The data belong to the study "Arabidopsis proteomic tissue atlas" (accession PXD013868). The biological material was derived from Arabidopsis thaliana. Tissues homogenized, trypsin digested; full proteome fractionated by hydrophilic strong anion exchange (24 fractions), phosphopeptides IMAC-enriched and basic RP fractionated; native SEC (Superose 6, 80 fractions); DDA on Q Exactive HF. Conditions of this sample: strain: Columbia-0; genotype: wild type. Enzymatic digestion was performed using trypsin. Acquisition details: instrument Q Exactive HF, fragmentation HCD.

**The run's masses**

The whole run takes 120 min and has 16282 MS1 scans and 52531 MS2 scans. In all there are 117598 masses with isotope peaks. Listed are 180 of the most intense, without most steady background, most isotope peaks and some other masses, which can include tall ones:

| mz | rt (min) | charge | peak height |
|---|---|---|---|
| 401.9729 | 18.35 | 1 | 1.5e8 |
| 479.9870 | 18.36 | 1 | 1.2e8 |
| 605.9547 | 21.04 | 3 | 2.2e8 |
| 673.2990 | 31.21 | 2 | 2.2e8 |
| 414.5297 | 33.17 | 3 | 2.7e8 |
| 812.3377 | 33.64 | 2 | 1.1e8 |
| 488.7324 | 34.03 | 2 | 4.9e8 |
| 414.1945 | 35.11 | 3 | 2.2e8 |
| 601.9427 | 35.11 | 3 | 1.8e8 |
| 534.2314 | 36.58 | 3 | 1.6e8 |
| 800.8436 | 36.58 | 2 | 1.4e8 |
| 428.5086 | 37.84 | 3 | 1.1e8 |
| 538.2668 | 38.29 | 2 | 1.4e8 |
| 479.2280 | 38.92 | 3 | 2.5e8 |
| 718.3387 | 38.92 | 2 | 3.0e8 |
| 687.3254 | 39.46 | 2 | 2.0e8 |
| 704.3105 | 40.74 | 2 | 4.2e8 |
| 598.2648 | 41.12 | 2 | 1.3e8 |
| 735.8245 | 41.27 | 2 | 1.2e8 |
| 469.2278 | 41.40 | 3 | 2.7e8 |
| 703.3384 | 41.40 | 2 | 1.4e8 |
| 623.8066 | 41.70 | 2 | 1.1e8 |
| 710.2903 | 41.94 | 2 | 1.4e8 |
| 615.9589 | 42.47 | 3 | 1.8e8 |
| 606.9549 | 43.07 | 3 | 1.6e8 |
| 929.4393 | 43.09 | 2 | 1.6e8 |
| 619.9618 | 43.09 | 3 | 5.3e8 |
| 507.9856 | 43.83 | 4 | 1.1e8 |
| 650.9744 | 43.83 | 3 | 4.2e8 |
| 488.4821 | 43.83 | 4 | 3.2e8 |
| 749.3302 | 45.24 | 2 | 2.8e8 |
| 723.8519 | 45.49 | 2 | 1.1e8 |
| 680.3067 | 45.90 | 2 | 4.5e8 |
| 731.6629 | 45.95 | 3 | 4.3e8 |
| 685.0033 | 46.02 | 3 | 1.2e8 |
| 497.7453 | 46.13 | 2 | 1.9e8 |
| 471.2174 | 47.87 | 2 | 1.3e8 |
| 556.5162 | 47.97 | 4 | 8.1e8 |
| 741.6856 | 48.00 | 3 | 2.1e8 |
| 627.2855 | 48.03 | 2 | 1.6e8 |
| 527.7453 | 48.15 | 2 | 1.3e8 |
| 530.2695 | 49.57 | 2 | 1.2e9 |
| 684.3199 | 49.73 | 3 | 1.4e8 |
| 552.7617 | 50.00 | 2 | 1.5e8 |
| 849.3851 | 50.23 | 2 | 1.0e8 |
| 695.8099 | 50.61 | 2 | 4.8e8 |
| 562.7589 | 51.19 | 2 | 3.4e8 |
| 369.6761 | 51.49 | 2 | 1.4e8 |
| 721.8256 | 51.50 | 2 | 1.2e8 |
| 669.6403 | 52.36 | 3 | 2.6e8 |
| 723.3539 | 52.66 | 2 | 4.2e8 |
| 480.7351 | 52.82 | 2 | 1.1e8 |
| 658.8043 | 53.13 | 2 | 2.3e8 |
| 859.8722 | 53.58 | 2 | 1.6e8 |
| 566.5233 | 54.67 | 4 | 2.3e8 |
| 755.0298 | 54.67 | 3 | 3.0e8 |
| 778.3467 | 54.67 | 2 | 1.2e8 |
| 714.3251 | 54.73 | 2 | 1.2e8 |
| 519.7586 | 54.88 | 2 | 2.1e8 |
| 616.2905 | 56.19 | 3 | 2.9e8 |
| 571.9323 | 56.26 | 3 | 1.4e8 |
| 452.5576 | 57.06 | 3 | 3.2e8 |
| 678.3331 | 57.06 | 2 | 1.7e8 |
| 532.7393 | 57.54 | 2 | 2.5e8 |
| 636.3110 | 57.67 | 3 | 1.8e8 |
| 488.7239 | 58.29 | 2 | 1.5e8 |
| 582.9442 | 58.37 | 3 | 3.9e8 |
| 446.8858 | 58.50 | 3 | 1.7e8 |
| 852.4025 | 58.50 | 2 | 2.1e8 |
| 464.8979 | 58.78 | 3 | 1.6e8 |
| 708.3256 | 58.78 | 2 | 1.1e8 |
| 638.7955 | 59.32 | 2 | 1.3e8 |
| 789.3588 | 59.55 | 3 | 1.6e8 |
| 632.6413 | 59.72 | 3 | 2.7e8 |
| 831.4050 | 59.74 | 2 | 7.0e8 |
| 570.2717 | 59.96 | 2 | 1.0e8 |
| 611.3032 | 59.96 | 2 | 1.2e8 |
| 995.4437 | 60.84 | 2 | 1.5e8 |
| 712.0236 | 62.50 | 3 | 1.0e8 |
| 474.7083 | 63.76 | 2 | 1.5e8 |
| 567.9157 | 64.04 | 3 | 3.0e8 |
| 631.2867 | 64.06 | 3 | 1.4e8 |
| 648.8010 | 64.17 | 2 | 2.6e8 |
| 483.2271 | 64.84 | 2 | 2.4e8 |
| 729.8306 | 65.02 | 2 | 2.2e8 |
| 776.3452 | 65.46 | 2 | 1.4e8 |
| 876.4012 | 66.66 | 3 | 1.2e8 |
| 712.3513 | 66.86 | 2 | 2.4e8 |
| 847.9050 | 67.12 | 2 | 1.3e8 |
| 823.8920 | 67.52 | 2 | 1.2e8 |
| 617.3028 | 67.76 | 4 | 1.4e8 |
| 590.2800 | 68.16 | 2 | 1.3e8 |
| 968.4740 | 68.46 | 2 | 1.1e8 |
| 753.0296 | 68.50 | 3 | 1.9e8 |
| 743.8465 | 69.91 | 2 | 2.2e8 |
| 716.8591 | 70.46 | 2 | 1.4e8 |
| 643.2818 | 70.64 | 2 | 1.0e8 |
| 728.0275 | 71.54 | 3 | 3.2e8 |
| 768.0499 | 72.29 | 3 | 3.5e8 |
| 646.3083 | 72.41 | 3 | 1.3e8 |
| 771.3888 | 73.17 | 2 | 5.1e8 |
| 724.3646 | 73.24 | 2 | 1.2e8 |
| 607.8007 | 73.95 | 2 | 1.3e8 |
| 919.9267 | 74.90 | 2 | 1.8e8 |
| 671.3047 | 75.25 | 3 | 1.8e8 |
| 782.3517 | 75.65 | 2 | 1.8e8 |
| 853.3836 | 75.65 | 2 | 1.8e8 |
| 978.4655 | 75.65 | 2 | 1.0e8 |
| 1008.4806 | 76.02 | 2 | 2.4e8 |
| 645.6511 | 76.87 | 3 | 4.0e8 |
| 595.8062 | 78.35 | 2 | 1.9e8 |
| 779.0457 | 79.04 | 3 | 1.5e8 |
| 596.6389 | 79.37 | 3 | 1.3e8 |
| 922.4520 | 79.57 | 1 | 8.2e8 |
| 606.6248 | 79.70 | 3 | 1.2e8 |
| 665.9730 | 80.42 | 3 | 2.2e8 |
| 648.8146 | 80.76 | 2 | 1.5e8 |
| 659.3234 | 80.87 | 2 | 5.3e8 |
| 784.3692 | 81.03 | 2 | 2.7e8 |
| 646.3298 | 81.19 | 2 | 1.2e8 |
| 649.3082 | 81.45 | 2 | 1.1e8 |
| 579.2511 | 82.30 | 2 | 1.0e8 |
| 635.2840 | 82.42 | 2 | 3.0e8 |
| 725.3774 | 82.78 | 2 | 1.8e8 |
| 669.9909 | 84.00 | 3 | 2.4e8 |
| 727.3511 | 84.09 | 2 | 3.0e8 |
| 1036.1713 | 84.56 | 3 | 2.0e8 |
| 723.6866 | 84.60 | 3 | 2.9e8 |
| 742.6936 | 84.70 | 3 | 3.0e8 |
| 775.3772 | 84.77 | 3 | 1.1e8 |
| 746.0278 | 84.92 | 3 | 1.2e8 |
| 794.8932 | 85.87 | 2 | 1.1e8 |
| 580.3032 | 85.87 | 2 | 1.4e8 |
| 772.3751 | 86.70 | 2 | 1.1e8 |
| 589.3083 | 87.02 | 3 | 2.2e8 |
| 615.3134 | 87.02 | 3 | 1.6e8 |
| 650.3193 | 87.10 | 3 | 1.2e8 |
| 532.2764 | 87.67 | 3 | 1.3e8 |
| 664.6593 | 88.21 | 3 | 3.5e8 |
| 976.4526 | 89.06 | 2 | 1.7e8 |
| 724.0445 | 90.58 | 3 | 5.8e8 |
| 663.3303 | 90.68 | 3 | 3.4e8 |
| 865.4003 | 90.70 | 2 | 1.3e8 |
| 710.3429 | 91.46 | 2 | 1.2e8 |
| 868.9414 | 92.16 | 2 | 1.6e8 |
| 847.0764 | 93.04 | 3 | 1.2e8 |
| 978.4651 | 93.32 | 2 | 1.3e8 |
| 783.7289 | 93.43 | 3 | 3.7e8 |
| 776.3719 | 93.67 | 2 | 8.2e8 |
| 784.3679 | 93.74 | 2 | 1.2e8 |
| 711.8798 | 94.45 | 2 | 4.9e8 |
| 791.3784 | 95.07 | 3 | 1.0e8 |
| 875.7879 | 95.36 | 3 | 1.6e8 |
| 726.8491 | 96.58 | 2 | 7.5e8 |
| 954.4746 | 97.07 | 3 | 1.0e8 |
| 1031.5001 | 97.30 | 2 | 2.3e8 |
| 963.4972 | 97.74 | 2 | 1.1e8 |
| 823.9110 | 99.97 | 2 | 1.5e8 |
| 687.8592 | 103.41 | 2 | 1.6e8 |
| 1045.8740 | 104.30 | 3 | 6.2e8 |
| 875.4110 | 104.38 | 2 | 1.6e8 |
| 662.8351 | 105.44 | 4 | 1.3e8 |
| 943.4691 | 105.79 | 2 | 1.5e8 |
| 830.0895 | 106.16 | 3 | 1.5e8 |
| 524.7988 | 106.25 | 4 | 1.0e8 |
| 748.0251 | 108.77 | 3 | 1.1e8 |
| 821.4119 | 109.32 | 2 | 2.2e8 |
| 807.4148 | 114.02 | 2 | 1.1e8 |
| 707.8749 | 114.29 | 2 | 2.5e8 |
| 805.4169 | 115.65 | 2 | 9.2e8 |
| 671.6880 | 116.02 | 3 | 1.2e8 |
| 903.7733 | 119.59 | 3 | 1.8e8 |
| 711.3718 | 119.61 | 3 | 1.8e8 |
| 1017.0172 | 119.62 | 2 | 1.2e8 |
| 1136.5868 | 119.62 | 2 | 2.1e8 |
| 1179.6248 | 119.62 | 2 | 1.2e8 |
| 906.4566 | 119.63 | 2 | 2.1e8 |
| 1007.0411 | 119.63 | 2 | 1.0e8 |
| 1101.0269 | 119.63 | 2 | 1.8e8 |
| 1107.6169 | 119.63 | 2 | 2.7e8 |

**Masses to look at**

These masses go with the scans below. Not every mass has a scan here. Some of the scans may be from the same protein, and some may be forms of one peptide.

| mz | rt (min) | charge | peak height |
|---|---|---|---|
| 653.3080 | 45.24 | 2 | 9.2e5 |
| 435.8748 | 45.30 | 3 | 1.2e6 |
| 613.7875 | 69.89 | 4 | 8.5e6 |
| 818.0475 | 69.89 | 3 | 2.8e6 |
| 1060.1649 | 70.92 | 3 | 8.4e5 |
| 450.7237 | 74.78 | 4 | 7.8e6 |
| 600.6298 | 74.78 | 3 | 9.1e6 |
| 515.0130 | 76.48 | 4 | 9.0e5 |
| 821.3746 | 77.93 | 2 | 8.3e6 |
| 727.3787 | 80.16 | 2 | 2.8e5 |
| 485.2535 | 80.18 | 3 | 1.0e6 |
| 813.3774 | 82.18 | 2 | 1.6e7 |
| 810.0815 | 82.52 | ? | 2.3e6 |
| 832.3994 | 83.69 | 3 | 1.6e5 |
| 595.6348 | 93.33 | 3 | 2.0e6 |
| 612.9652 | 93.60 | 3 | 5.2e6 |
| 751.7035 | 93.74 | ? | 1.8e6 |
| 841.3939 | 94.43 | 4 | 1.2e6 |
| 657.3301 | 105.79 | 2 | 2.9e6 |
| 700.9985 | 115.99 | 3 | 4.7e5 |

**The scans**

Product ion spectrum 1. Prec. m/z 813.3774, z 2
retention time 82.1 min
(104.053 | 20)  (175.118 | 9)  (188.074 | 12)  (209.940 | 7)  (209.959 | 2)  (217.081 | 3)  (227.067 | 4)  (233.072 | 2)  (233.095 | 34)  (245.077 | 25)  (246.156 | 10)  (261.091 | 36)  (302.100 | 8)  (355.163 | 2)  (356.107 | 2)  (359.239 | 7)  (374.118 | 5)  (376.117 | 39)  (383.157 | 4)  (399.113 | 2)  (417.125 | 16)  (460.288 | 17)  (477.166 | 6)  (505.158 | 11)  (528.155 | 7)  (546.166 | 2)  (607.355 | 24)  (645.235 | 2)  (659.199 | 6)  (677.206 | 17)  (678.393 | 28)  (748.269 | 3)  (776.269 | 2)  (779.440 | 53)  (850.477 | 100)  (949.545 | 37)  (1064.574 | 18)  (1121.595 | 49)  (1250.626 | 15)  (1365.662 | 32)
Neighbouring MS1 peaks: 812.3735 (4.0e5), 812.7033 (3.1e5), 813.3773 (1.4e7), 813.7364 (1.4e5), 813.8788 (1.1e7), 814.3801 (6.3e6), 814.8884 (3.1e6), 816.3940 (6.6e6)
Match: MEDEGDVATAFTLAR (high)
From: Ribose-phosphate pyrophosphokinase 3, chloroplastic (PRS3, Q93Z66)
Peak labels:
104.053 imm M
175.118 y1
217.081 int ED-CO
227.067 int ED-H2O
233.095 a2
245.077 int ED
246.156 y2
261.091 b2
302.100 int DEG
356.107 int EDE-H2O
359.239 y3
374.118 int EDE
376.117 b3
417.125 int DEGD
460.288 y4
477.166 a4
505.158 b4
607.355 y5
659.199 b6-H2O
677.206 b6
678.393 y6
776.269 b7
779.440 y7
850.477 y8
949.545 y9
1064.574 y10
1121.595 y11
1250.626 y12
1365.662 y13

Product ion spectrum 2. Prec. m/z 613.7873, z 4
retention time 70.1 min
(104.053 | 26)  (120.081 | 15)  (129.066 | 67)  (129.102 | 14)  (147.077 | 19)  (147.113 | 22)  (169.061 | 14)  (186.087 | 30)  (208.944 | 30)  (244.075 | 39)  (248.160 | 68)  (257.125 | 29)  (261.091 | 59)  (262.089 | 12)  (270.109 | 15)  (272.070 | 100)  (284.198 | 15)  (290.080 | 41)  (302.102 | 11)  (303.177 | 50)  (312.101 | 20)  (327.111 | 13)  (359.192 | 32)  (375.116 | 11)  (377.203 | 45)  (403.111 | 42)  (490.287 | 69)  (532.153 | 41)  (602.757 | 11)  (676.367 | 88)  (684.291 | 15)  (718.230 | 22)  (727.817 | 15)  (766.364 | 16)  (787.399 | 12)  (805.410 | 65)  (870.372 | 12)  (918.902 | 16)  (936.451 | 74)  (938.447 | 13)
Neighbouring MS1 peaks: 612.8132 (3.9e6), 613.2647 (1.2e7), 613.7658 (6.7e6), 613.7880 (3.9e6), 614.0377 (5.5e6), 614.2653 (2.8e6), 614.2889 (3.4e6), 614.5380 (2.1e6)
Match: GQAVLFPGDLSYADDHPNHDQR (fairly high)
From: Purple acid phosphatase 25 (PAP25, O23244)
Peak labels:
120.081 imm F
169.061 b2-NH3
186.087 b2
257.125 b3
303.177 y2
602.757 y10^2
684.291 y11^2
727.817 y12^2
766.364 y6
870.372 y15^2
918.902 y16^2

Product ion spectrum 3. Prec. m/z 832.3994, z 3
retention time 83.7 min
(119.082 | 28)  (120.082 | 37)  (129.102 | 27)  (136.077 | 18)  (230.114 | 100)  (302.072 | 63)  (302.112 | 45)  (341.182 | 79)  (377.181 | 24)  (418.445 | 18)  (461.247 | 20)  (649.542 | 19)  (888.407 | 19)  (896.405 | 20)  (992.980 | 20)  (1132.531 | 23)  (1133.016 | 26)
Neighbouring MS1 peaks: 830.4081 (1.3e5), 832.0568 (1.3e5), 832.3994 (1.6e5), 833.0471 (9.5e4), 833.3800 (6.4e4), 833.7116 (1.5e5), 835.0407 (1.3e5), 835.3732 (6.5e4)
Match: TQFLLDLGYKENSEEM(+15.99)ETAMK with an M+2 precursor (very low); TQFLLDLGYKENSEEMETAM(+15.99)K with an M+2 precursor (very low)
From: hypothetical protein (AT9943_LOCUS18518, A0A7G2F7N9), if the peptide is right
Peak labels, assuming the first:
120.082 imm F
129.102 y1-H2O
136.077 imm Y
230.114 b2
377.181 b3
888.407 y15^2
1132.531 y19^2

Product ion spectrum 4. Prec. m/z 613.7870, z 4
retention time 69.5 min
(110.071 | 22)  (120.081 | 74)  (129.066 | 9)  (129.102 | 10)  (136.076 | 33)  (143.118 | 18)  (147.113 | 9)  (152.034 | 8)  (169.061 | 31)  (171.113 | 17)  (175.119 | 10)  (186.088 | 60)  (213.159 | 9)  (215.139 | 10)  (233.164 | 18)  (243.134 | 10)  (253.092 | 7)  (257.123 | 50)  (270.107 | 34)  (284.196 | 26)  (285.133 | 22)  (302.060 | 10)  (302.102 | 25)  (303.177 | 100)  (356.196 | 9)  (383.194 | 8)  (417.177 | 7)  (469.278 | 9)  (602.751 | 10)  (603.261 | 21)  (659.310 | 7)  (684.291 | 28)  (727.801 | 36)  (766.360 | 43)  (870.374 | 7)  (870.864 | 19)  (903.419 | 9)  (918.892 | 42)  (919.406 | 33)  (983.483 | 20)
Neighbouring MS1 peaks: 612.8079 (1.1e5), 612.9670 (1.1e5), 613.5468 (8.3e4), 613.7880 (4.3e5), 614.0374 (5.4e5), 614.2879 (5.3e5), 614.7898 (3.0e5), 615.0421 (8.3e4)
Same precursor as scan 2. Shared peaks include that scan's b2, b3, y2, y6, y11^2, y12^2, y15^2 and y16^2.
Match: GQAVLFPGDLSYADDHPNHDQR (high)
From: Purple acid phosphatase 25 (PAP25, O23244)
Peak labels:
110.071 imm H
120.081 imm F
136.076 imm Y
143.118 int AV-CO
169.061 b2-NH3
171.113 int AV
175.119 y1
186.088 b2
213.159 int VL
253.092 int DH
257.123 b3
270.107 int PGD
284.196 int AVL
303.177 y2
356.196 b4
383.194 int PGDL
417.177 int FPGD
469.278 b5
684.291 y11^2
727.801 y12^2
766.360 y6
870.374 y15^2
903.419 y7
918.892 y16^2

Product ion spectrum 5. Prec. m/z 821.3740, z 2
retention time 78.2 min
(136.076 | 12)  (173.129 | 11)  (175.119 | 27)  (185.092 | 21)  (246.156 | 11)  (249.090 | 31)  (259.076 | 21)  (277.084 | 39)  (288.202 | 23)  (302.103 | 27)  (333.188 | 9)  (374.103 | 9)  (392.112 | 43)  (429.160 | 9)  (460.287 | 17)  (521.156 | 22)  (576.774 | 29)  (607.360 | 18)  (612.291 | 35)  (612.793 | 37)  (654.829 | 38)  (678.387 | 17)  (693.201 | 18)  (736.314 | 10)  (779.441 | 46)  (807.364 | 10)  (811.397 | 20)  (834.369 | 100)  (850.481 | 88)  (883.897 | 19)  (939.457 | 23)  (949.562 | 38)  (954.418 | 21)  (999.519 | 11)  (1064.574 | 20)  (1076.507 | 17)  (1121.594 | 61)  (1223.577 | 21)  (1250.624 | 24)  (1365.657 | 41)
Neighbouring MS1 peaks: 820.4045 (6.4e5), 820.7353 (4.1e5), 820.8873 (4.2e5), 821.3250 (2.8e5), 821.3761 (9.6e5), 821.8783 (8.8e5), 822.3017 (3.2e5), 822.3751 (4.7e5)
Compared with scan 1, this peptide measures about 15.99 Da heavier. Recurring here: that scan's y5, y6, y7, y8, y10, y11, y12 and y13. Shifted by that mass: that scan's b2 to 277.084, b3 to 392.112, b4 to 521.156, b6 to 693.201.
Match: M(+15.99)EDEGDVATAFTLAR (high)
From: Ribose-phosphate pyrophosphokinase 3, chloroplastic (PRS3, Q93Z66)
Peak labels:
175.119 y1
246.156 y2
249.090 a2
259.076 b2-H2O
277.084 b2
374.103 b3-H2O
392.112 b3
460.287 y4
521.156 b4
607.360 y5
678.387 y6
693.201 b6
779.441 y7
850.481 y8
1064.574 y10
1121.594 y11
1250.624 y12
1365.657 y13

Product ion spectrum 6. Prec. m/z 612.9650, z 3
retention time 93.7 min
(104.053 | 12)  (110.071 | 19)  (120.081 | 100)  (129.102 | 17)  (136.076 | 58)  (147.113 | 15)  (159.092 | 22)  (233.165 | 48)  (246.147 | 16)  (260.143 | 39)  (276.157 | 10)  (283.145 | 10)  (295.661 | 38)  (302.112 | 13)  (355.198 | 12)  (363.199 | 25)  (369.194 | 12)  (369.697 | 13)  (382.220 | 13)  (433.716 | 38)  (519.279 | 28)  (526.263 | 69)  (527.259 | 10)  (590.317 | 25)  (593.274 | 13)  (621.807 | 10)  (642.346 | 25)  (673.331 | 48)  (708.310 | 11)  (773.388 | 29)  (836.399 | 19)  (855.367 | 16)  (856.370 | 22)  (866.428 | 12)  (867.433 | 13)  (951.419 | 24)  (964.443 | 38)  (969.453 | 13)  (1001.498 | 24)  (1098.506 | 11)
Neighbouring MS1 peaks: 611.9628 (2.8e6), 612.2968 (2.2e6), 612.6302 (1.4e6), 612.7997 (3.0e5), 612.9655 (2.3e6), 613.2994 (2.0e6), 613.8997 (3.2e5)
Match: KLAEEAMLDYFYSTR (high)
From: hypothetical protein (AT9943_LOCUS18518, A0A7G2F7N9)
Peak labels:
104.053 imm M
120.081 imm F
136.076 imm Y
363.199 y3
526.263 y4
642.346 b6
673.331 y5
773.388 b7
836.399 y6
951.419 y7
1001.498 b9
Likely interfering peptide: RPQHAFEIFDWMEK, charge 3, m/z 611.96; its peaks: y1 147.113, y2 276.157, b3 382.220, b4 519.279, b5 590.317, y4 593.274, y6 855.367, b7 866.428

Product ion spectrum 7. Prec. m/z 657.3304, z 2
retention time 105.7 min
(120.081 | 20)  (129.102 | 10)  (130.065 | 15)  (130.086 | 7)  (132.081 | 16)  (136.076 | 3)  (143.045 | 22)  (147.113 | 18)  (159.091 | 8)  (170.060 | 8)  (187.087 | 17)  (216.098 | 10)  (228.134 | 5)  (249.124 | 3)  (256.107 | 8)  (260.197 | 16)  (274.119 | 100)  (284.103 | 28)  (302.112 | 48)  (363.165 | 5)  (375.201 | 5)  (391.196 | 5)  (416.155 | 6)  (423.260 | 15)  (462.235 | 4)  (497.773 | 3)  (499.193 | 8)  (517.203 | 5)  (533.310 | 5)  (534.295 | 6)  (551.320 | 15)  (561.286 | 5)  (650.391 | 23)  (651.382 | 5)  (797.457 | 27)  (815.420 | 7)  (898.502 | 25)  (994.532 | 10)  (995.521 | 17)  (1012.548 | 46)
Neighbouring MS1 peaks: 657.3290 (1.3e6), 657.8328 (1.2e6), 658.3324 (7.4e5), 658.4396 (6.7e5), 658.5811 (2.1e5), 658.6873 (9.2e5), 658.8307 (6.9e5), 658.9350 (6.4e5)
Match: DWNTFVQYLK (high)
From: Protein LIGHT-DEPENDENT SHORT HYPOCOTYLS 9 (LSH9, Q9SN52)
Peak labels:
120.081 imm F
129.102 y1-H2O
130.086 y1-NH3
136.076 imm Y
147.113 y1
159.091 imm W
216.098 int NT
228.134 int VQ
249.124 int TF
260.197 y2
274.119 a2
284.103 b2-H2O
302.112 b2
363.165 int NTF
375.201 int FVQ
391.196 int VQY
416.155 b3
423.260 y3
462.235 int NTFV
497.773 y8-H2O^2
499.193 b4-H2O
517.203 b4
533.310 y4-H2O
534.295 y4-NH3
551.320 y4
650.391 y5
797.457 y6
898.502 y7
994.532 y8-H2O
995.521 y8-NH3
1012.548 y8

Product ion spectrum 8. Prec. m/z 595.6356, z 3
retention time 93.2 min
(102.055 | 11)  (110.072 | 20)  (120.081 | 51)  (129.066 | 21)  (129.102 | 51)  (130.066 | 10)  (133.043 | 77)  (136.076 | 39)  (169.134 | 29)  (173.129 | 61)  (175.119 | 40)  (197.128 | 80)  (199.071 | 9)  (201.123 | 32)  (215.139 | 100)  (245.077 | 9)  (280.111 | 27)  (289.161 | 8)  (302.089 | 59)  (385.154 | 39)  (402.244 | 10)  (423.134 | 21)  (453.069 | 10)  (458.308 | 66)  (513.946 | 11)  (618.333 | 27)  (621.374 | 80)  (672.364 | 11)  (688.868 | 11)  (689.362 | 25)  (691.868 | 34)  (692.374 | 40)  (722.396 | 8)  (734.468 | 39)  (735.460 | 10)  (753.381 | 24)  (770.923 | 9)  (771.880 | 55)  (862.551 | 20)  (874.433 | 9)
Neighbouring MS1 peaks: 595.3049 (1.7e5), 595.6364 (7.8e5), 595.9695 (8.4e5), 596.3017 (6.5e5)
Match: EIC(+57.02)FDEEKLYGLIR (high)
From: hypothetical protein (AT9943_LOCUS18518, A0A7G2F7N9)
Peak labels:
102.055 a1
120.081 imm F
133.043 imm C(cam)
136.076 imm Y
175.119 y1
215.139 a2
245.077 int DE
385.154 b3-H2O
423.134 int C(+57.02)FD
458.308 y4
618.333 y10^2
621.374 y5
691.868 y11^2
692.374 y11^2 13C
771.880 y12^2
862.551 y7

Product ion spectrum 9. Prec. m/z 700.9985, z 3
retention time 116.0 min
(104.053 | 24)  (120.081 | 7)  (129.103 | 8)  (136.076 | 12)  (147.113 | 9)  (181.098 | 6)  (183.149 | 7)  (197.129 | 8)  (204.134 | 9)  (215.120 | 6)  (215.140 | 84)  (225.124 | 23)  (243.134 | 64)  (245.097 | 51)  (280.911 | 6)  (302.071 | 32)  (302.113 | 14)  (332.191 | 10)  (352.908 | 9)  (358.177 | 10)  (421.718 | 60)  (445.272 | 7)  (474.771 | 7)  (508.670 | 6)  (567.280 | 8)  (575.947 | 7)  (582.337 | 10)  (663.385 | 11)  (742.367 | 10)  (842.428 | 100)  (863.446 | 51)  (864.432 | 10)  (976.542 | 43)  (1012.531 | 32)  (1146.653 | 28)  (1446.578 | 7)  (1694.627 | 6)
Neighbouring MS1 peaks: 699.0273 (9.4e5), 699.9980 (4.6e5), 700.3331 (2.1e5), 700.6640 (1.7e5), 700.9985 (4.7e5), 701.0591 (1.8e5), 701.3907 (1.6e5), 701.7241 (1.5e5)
Match: ELMPM(+15.99)IFSDLYC(+57.02)HLQGK with an M+3 precursor (fairly high); ELM(+15.99)PMIFSDLYC(+57.02)HLQGK with an M+3 precursor (very low)
From: Nucleoporin (AXX17_At4g44080, A0A178UWW7)
Peak labels, assuming the first:
104.053 imm M
120.081 imm F
129.103 y1-H2O
136.076 imm Y
147.113 y1
204.134 y2
215.140 a2
225.124 b2-H2O
243.134 b2
332.191 y3
358.177 int PM(+15.99)I
445.272 y4
567.280 y9^2
582.337 y5
742.367 y6

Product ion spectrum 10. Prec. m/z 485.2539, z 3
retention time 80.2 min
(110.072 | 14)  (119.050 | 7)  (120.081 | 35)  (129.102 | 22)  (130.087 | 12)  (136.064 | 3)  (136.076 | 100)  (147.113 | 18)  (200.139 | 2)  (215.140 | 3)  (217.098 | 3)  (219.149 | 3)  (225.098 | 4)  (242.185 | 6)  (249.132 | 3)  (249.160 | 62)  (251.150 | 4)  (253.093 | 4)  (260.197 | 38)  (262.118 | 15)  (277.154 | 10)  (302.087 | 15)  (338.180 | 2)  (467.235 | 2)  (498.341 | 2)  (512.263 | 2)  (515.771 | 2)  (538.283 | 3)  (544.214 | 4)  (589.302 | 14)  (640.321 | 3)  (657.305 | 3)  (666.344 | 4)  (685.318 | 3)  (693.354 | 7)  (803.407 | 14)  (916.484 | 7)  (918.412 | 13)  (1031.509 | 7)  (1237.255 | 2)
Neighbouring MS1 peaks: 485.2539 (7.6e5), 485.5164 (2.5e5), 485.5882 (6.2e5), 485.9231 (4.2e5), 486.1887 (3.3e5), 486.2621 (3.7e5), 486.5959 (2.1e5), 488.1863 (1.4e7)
Match: YIFNLHQYDLK (high)
From: Non-specific phospholipase C6 (NPC6, Q8H965)
Peak labels:
110.072 imm H
120.081 imm F
129.102 y1-H2O
130.087 y1-NH3
136.076 imm Y
147.113 y1
242.185 y2-H2O
249.160 a2
251.150 int LH
260.197 y2
262.118 int FN
277.154 b2
512.263 int FNLH
515.771 y8^2
538.283 y4
544.214 int HQYD
589.302 y9^2
666.344 y5
803.407 y6

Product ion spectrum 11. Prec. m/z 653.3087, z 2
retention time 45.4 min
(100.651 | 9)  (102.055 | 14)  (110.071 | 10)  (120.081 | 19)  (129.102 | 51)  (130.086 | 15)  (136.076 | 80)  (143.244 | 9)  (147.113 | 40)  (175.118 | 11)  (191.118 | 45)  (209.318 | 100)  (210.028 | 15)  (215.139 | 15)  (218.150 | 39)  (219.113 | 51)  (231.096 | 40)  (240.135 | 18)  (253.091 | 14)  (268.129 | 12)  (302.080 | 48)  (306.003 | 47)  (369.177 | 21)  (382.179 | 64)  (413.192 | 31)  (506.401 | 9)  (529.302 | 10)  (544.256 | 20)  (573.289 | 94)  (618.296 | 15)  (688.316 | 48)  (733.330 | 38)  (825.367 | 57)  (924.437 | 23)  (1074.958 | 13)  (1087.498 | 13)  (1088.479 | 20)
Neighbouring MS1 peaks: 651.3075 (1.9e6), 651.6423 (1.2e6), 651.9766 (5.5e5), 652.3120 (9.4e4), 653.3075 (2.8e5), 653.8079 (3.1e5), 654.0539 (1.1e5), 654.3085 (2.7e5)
Match: AFYVHDPEEAK (high)
From: Mitochondrial import receptor subunit TOM20-2 (TOM20-2, P82873)
Peak labels:
102.055 imm E
110.071 imm H
120.081 imm F
129.102 y1-H2O
130.086 y1-NH3
136.076 imm Y
147.113 y1
191.118 a2
218.150 y2
219.113 b2
253.091 int HD
382.179 b3
413.192 y7^2
544.256 y9^2
573.289 y5
618.296 b5
688.316 y6
733.330 b6
825.367 y7
924.437 y8
1087.498 y9
1088.479 b9

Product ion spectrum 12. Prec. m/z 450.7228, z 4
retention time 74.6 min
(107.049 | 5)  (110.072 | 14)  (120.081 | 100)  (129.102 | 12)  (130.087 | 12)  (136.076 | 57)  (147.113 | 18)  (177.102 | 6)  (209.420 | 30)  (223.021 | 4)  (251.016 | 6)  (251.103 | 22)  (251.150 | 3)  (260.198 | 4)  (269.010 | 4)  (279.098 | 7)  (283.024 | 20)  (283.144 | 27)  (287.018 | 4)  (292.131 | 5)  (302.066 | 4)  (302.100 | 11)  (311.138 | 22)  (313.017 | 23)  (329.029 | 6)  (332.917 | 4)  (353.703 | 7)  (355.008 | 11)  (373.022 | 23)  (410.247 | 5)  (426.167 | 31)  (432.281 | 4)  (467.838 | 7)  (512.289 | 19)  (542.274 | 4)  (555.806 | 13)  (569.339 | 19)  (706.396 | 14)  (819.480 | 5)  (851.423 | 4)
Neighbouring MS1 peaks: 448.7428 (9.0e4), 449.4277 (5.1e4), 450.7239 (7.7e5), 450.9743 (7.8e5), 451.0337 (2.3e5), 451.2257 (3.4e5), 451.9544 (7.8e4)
Match: FYDYTSGFLHHATIK (high)
From: Purple acid phosphatase 25 (PAP25, O23244)
Peak labels:
110.072 imm H
120.081 imm F
129.102 y1-H2O
130.087 y1-NH3
136.076 imm Y
147.113 y1
251.103 int YD-CO
251.150 int LH
260.198 y2
279.098 int YD
283.144 a2
292.131 int SGF
311.138 b2
353.703 y6^2
410.247 y7^2
426.167 b3
432.281 y4
512.289 y9^2
555.806 y10^2
569.339 y5
706.396 y6
819.480 y7

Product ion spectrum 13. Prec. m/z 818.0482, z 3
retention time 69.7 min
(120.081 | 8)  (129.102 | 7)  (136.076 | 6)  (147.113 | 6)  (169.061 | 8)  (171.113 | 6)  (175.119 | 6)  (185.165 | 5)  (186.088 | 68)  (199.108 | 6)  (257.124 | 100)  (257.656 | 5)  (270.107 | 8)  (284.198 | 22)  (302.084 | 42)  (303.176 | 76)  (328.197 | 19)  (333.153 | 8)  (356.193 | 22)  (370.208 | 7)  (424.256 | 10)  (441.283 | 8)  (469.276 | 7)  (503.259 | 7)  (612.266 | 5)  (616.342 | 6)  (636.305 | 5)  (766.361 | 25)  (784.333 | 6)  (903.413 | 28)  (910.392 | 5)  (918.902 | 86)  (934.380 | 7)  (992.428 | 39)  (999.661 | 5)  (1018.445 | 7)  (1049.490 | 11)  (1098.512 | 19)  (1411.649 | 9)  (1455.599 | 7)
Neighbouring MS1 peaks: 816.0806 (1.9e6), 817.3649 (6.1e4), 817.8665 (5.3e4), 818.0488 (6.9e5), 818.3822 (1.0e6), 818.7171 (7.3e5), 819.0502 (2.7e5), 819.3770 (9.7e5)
The same neutral mass as scan 2, in a different charge state and at about the same time. Shared peaks include that scan's b2, b3, y2, y6 and y16^2.
Match: GQAVLFPGDLSYADDHPNHDQR (high)
From: Purple acid phosphatase 25 (PAP25, O23244)
Peak labels:
120.081 imm F
136.076 imm Y
169.061 b2-NH3
171.113 int AV
175.119 y1
186.088 b2
257.124 b3
270.107 int PGD
284.198 int AVL
303.176 y2
328.197 a4
356.193 b4
441.283 a5
469.276 b5
616.342 b6
766.361 y6
784.333 y13^2
903.413 y7
910.392 y16-NH3^2
918.902 y16^2
992.428 y17^2
1018.445 y8
1098.512 y19^2

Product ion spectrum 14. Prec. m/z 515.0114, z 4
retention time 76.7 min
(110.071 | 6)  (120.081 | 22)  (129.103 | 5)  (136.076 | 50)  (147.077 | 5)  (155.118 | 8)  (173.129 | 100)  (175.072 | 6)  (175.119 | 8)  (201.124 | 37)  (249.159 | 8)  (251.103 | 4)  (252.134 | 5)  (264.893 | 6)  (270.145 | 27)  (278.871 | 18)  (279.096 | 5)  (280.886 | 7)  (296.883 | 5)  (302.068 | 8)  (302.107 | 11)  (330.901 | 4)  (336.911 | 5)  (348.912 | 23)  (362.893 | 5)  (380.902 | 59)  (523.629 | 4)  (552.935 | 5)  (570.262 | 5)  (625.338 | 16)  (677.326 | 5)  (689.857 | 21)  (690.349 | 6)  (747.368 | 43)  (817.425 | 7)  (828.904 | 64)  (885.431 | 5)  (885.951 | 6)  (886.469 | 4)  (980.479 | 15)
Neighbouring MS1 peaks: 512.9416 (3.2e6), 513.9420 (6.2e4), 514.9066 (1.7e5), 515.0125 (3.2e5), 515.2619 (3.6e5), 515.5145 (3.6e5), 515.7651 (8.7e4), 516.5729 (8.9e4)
Match: LSSLYDEIRPAIEEHER (high)
From: Histone-lysine N-methyltransferase ASHH1 (ASHH1, Q84WW6)
Peak labels:
110.071 imm H
136.076 imm Y
147.077 int SS-CO
173.129 a2
175.072 int SS
175.119 y1
201.124 b2
251.103 int YD-CO
270.145 b3-H2O
279.096 int YD
552.935 y13^3
570.262 y4
625.338 y10^2
677.326 int PAIEEH
689.857 y11^2
747.368 y12^2
828.904 y13^2
885.431 y14^2
980.479 y8

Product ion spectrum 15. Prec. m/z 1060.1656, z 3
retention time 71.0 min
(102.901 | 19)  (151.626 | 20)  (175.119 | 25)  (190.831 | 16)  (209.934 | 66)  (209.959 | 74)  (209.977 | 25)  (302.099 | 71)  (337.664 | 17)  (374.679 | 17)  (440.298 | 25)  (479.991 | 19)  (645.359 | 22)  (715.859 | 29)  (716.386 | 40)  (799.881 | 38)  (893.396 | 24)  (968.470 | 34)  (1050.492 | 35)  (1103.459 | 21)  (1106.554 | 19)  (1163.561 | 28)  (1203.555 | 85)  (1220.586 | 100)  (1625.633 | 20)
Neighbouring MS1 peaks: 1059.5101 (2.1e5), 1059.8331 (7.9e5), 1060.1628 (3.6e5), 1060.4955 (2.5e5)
Match: RAVIQESDDSWGAEDSPIGGSSTDAQASALR with an M+2 precursor (low)
From: NF-X1-type zinc finger protein NFXL1 (NFXL1, Q9SY59), if the peptide is right
Peak labels:
175.119 y1
440.298 b4
645.359 y6
715.859 y15^2
1106.554 y11
1163.561 y12
1203.555 y13-NH3
1220.586 y13

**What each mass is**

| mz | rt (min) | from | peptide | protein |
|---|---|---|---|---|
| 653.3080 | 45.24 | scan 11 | AFYVHDPEEAK | TOM20-2 |
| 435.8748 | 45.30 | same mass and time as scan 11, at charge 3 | AFYVHDPEEAK | TOM20-2 |
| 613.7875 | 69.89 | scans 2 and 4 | GQAVLFPGDLSYADDHPNHDQR | PAP25 |
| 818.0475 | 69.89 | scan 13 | GQAVLFPGDLSYADDHPNHDQR | PAP25 |
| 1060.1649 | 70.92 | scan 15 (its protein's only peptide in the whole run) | RAVIQESDDSWGAEDSPIGGSSTDAQASALR with an M+2 precursor (uncertain) | NFXL1, if the peptide is right (rests on one peptide) |
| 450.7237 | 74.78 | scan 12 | FYDYTSGFLHHATIK | PAP25 |
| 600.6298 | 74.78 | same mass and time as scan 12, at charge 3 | FYDYTSGFLHHATIK | PAP25 |
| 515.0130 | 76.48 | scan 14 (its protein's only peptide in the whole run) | LSSLYDEIRPAIEEHER | ASHH1 (rests on one peptide) |
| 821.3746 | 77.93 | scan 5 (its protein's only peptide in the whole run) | M(+15.99)EDEGDVATAFTLAR | PRS3 (rests on one peptide) |
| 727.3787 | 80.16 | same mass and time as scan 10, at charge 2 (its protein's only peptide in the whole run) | YIFNLHQYDLK | NPC6 (rests on one peptide) |
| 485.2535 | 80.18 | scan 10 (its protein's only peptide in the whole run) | YIFNLHQYDLK | NPC6 (rests on one peptide) |
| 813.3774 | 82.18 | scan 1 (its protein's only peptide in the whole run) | MEDEGDVATAFTLAR | PRS3 (rests on one peptide) |
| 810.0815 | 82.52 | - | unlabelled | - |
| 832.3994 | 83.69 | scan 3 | TQFLLDLGYKENSEEM(+15.99)ETAMK with an M+2 precursor (only a guess) | hypothetical protein (A0A7G2F7N9), if the peptide is right |
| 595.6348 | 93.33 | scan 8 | EIC(+57.02)FDEEKLYGLIR | hypothetical protein (A0A7G2F7N9) |
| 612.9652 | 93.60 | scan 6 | KLAEEAMLDYFYSTR | hypothetical protein (A0A7G2F7N9) |
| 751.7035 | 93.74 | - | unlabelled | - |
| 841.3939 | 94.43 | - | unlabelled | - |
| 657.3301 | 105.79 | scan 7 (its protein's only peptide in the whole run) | DWNTFVQYLK | LSH9 (rests on one peptide) |
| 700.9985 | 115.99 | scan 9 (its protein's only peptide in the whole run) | ELMPM(+15.99)IFSDLYC(+57.02)HLQGK with an M+3 precursor (site uncertain) | Nucleoporin (A0A178UWW7) (rests on one peptide) |

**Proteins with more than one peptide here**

- Scans 2, 4, 12 and 13: 2 peptides of Purple acid phosphatase 25 (PAP25, O23244). These scans cover residues 108-122 and 184-205 of its 466 residues.
- Scans 6 and 8: 2 peptides of hypothetical protein (AT9943_LOCUS18518, A0A7G2F7N9). These scans cover residues 402-416 and 607-620 of its 1467 residues. Scan 3 may belong here too.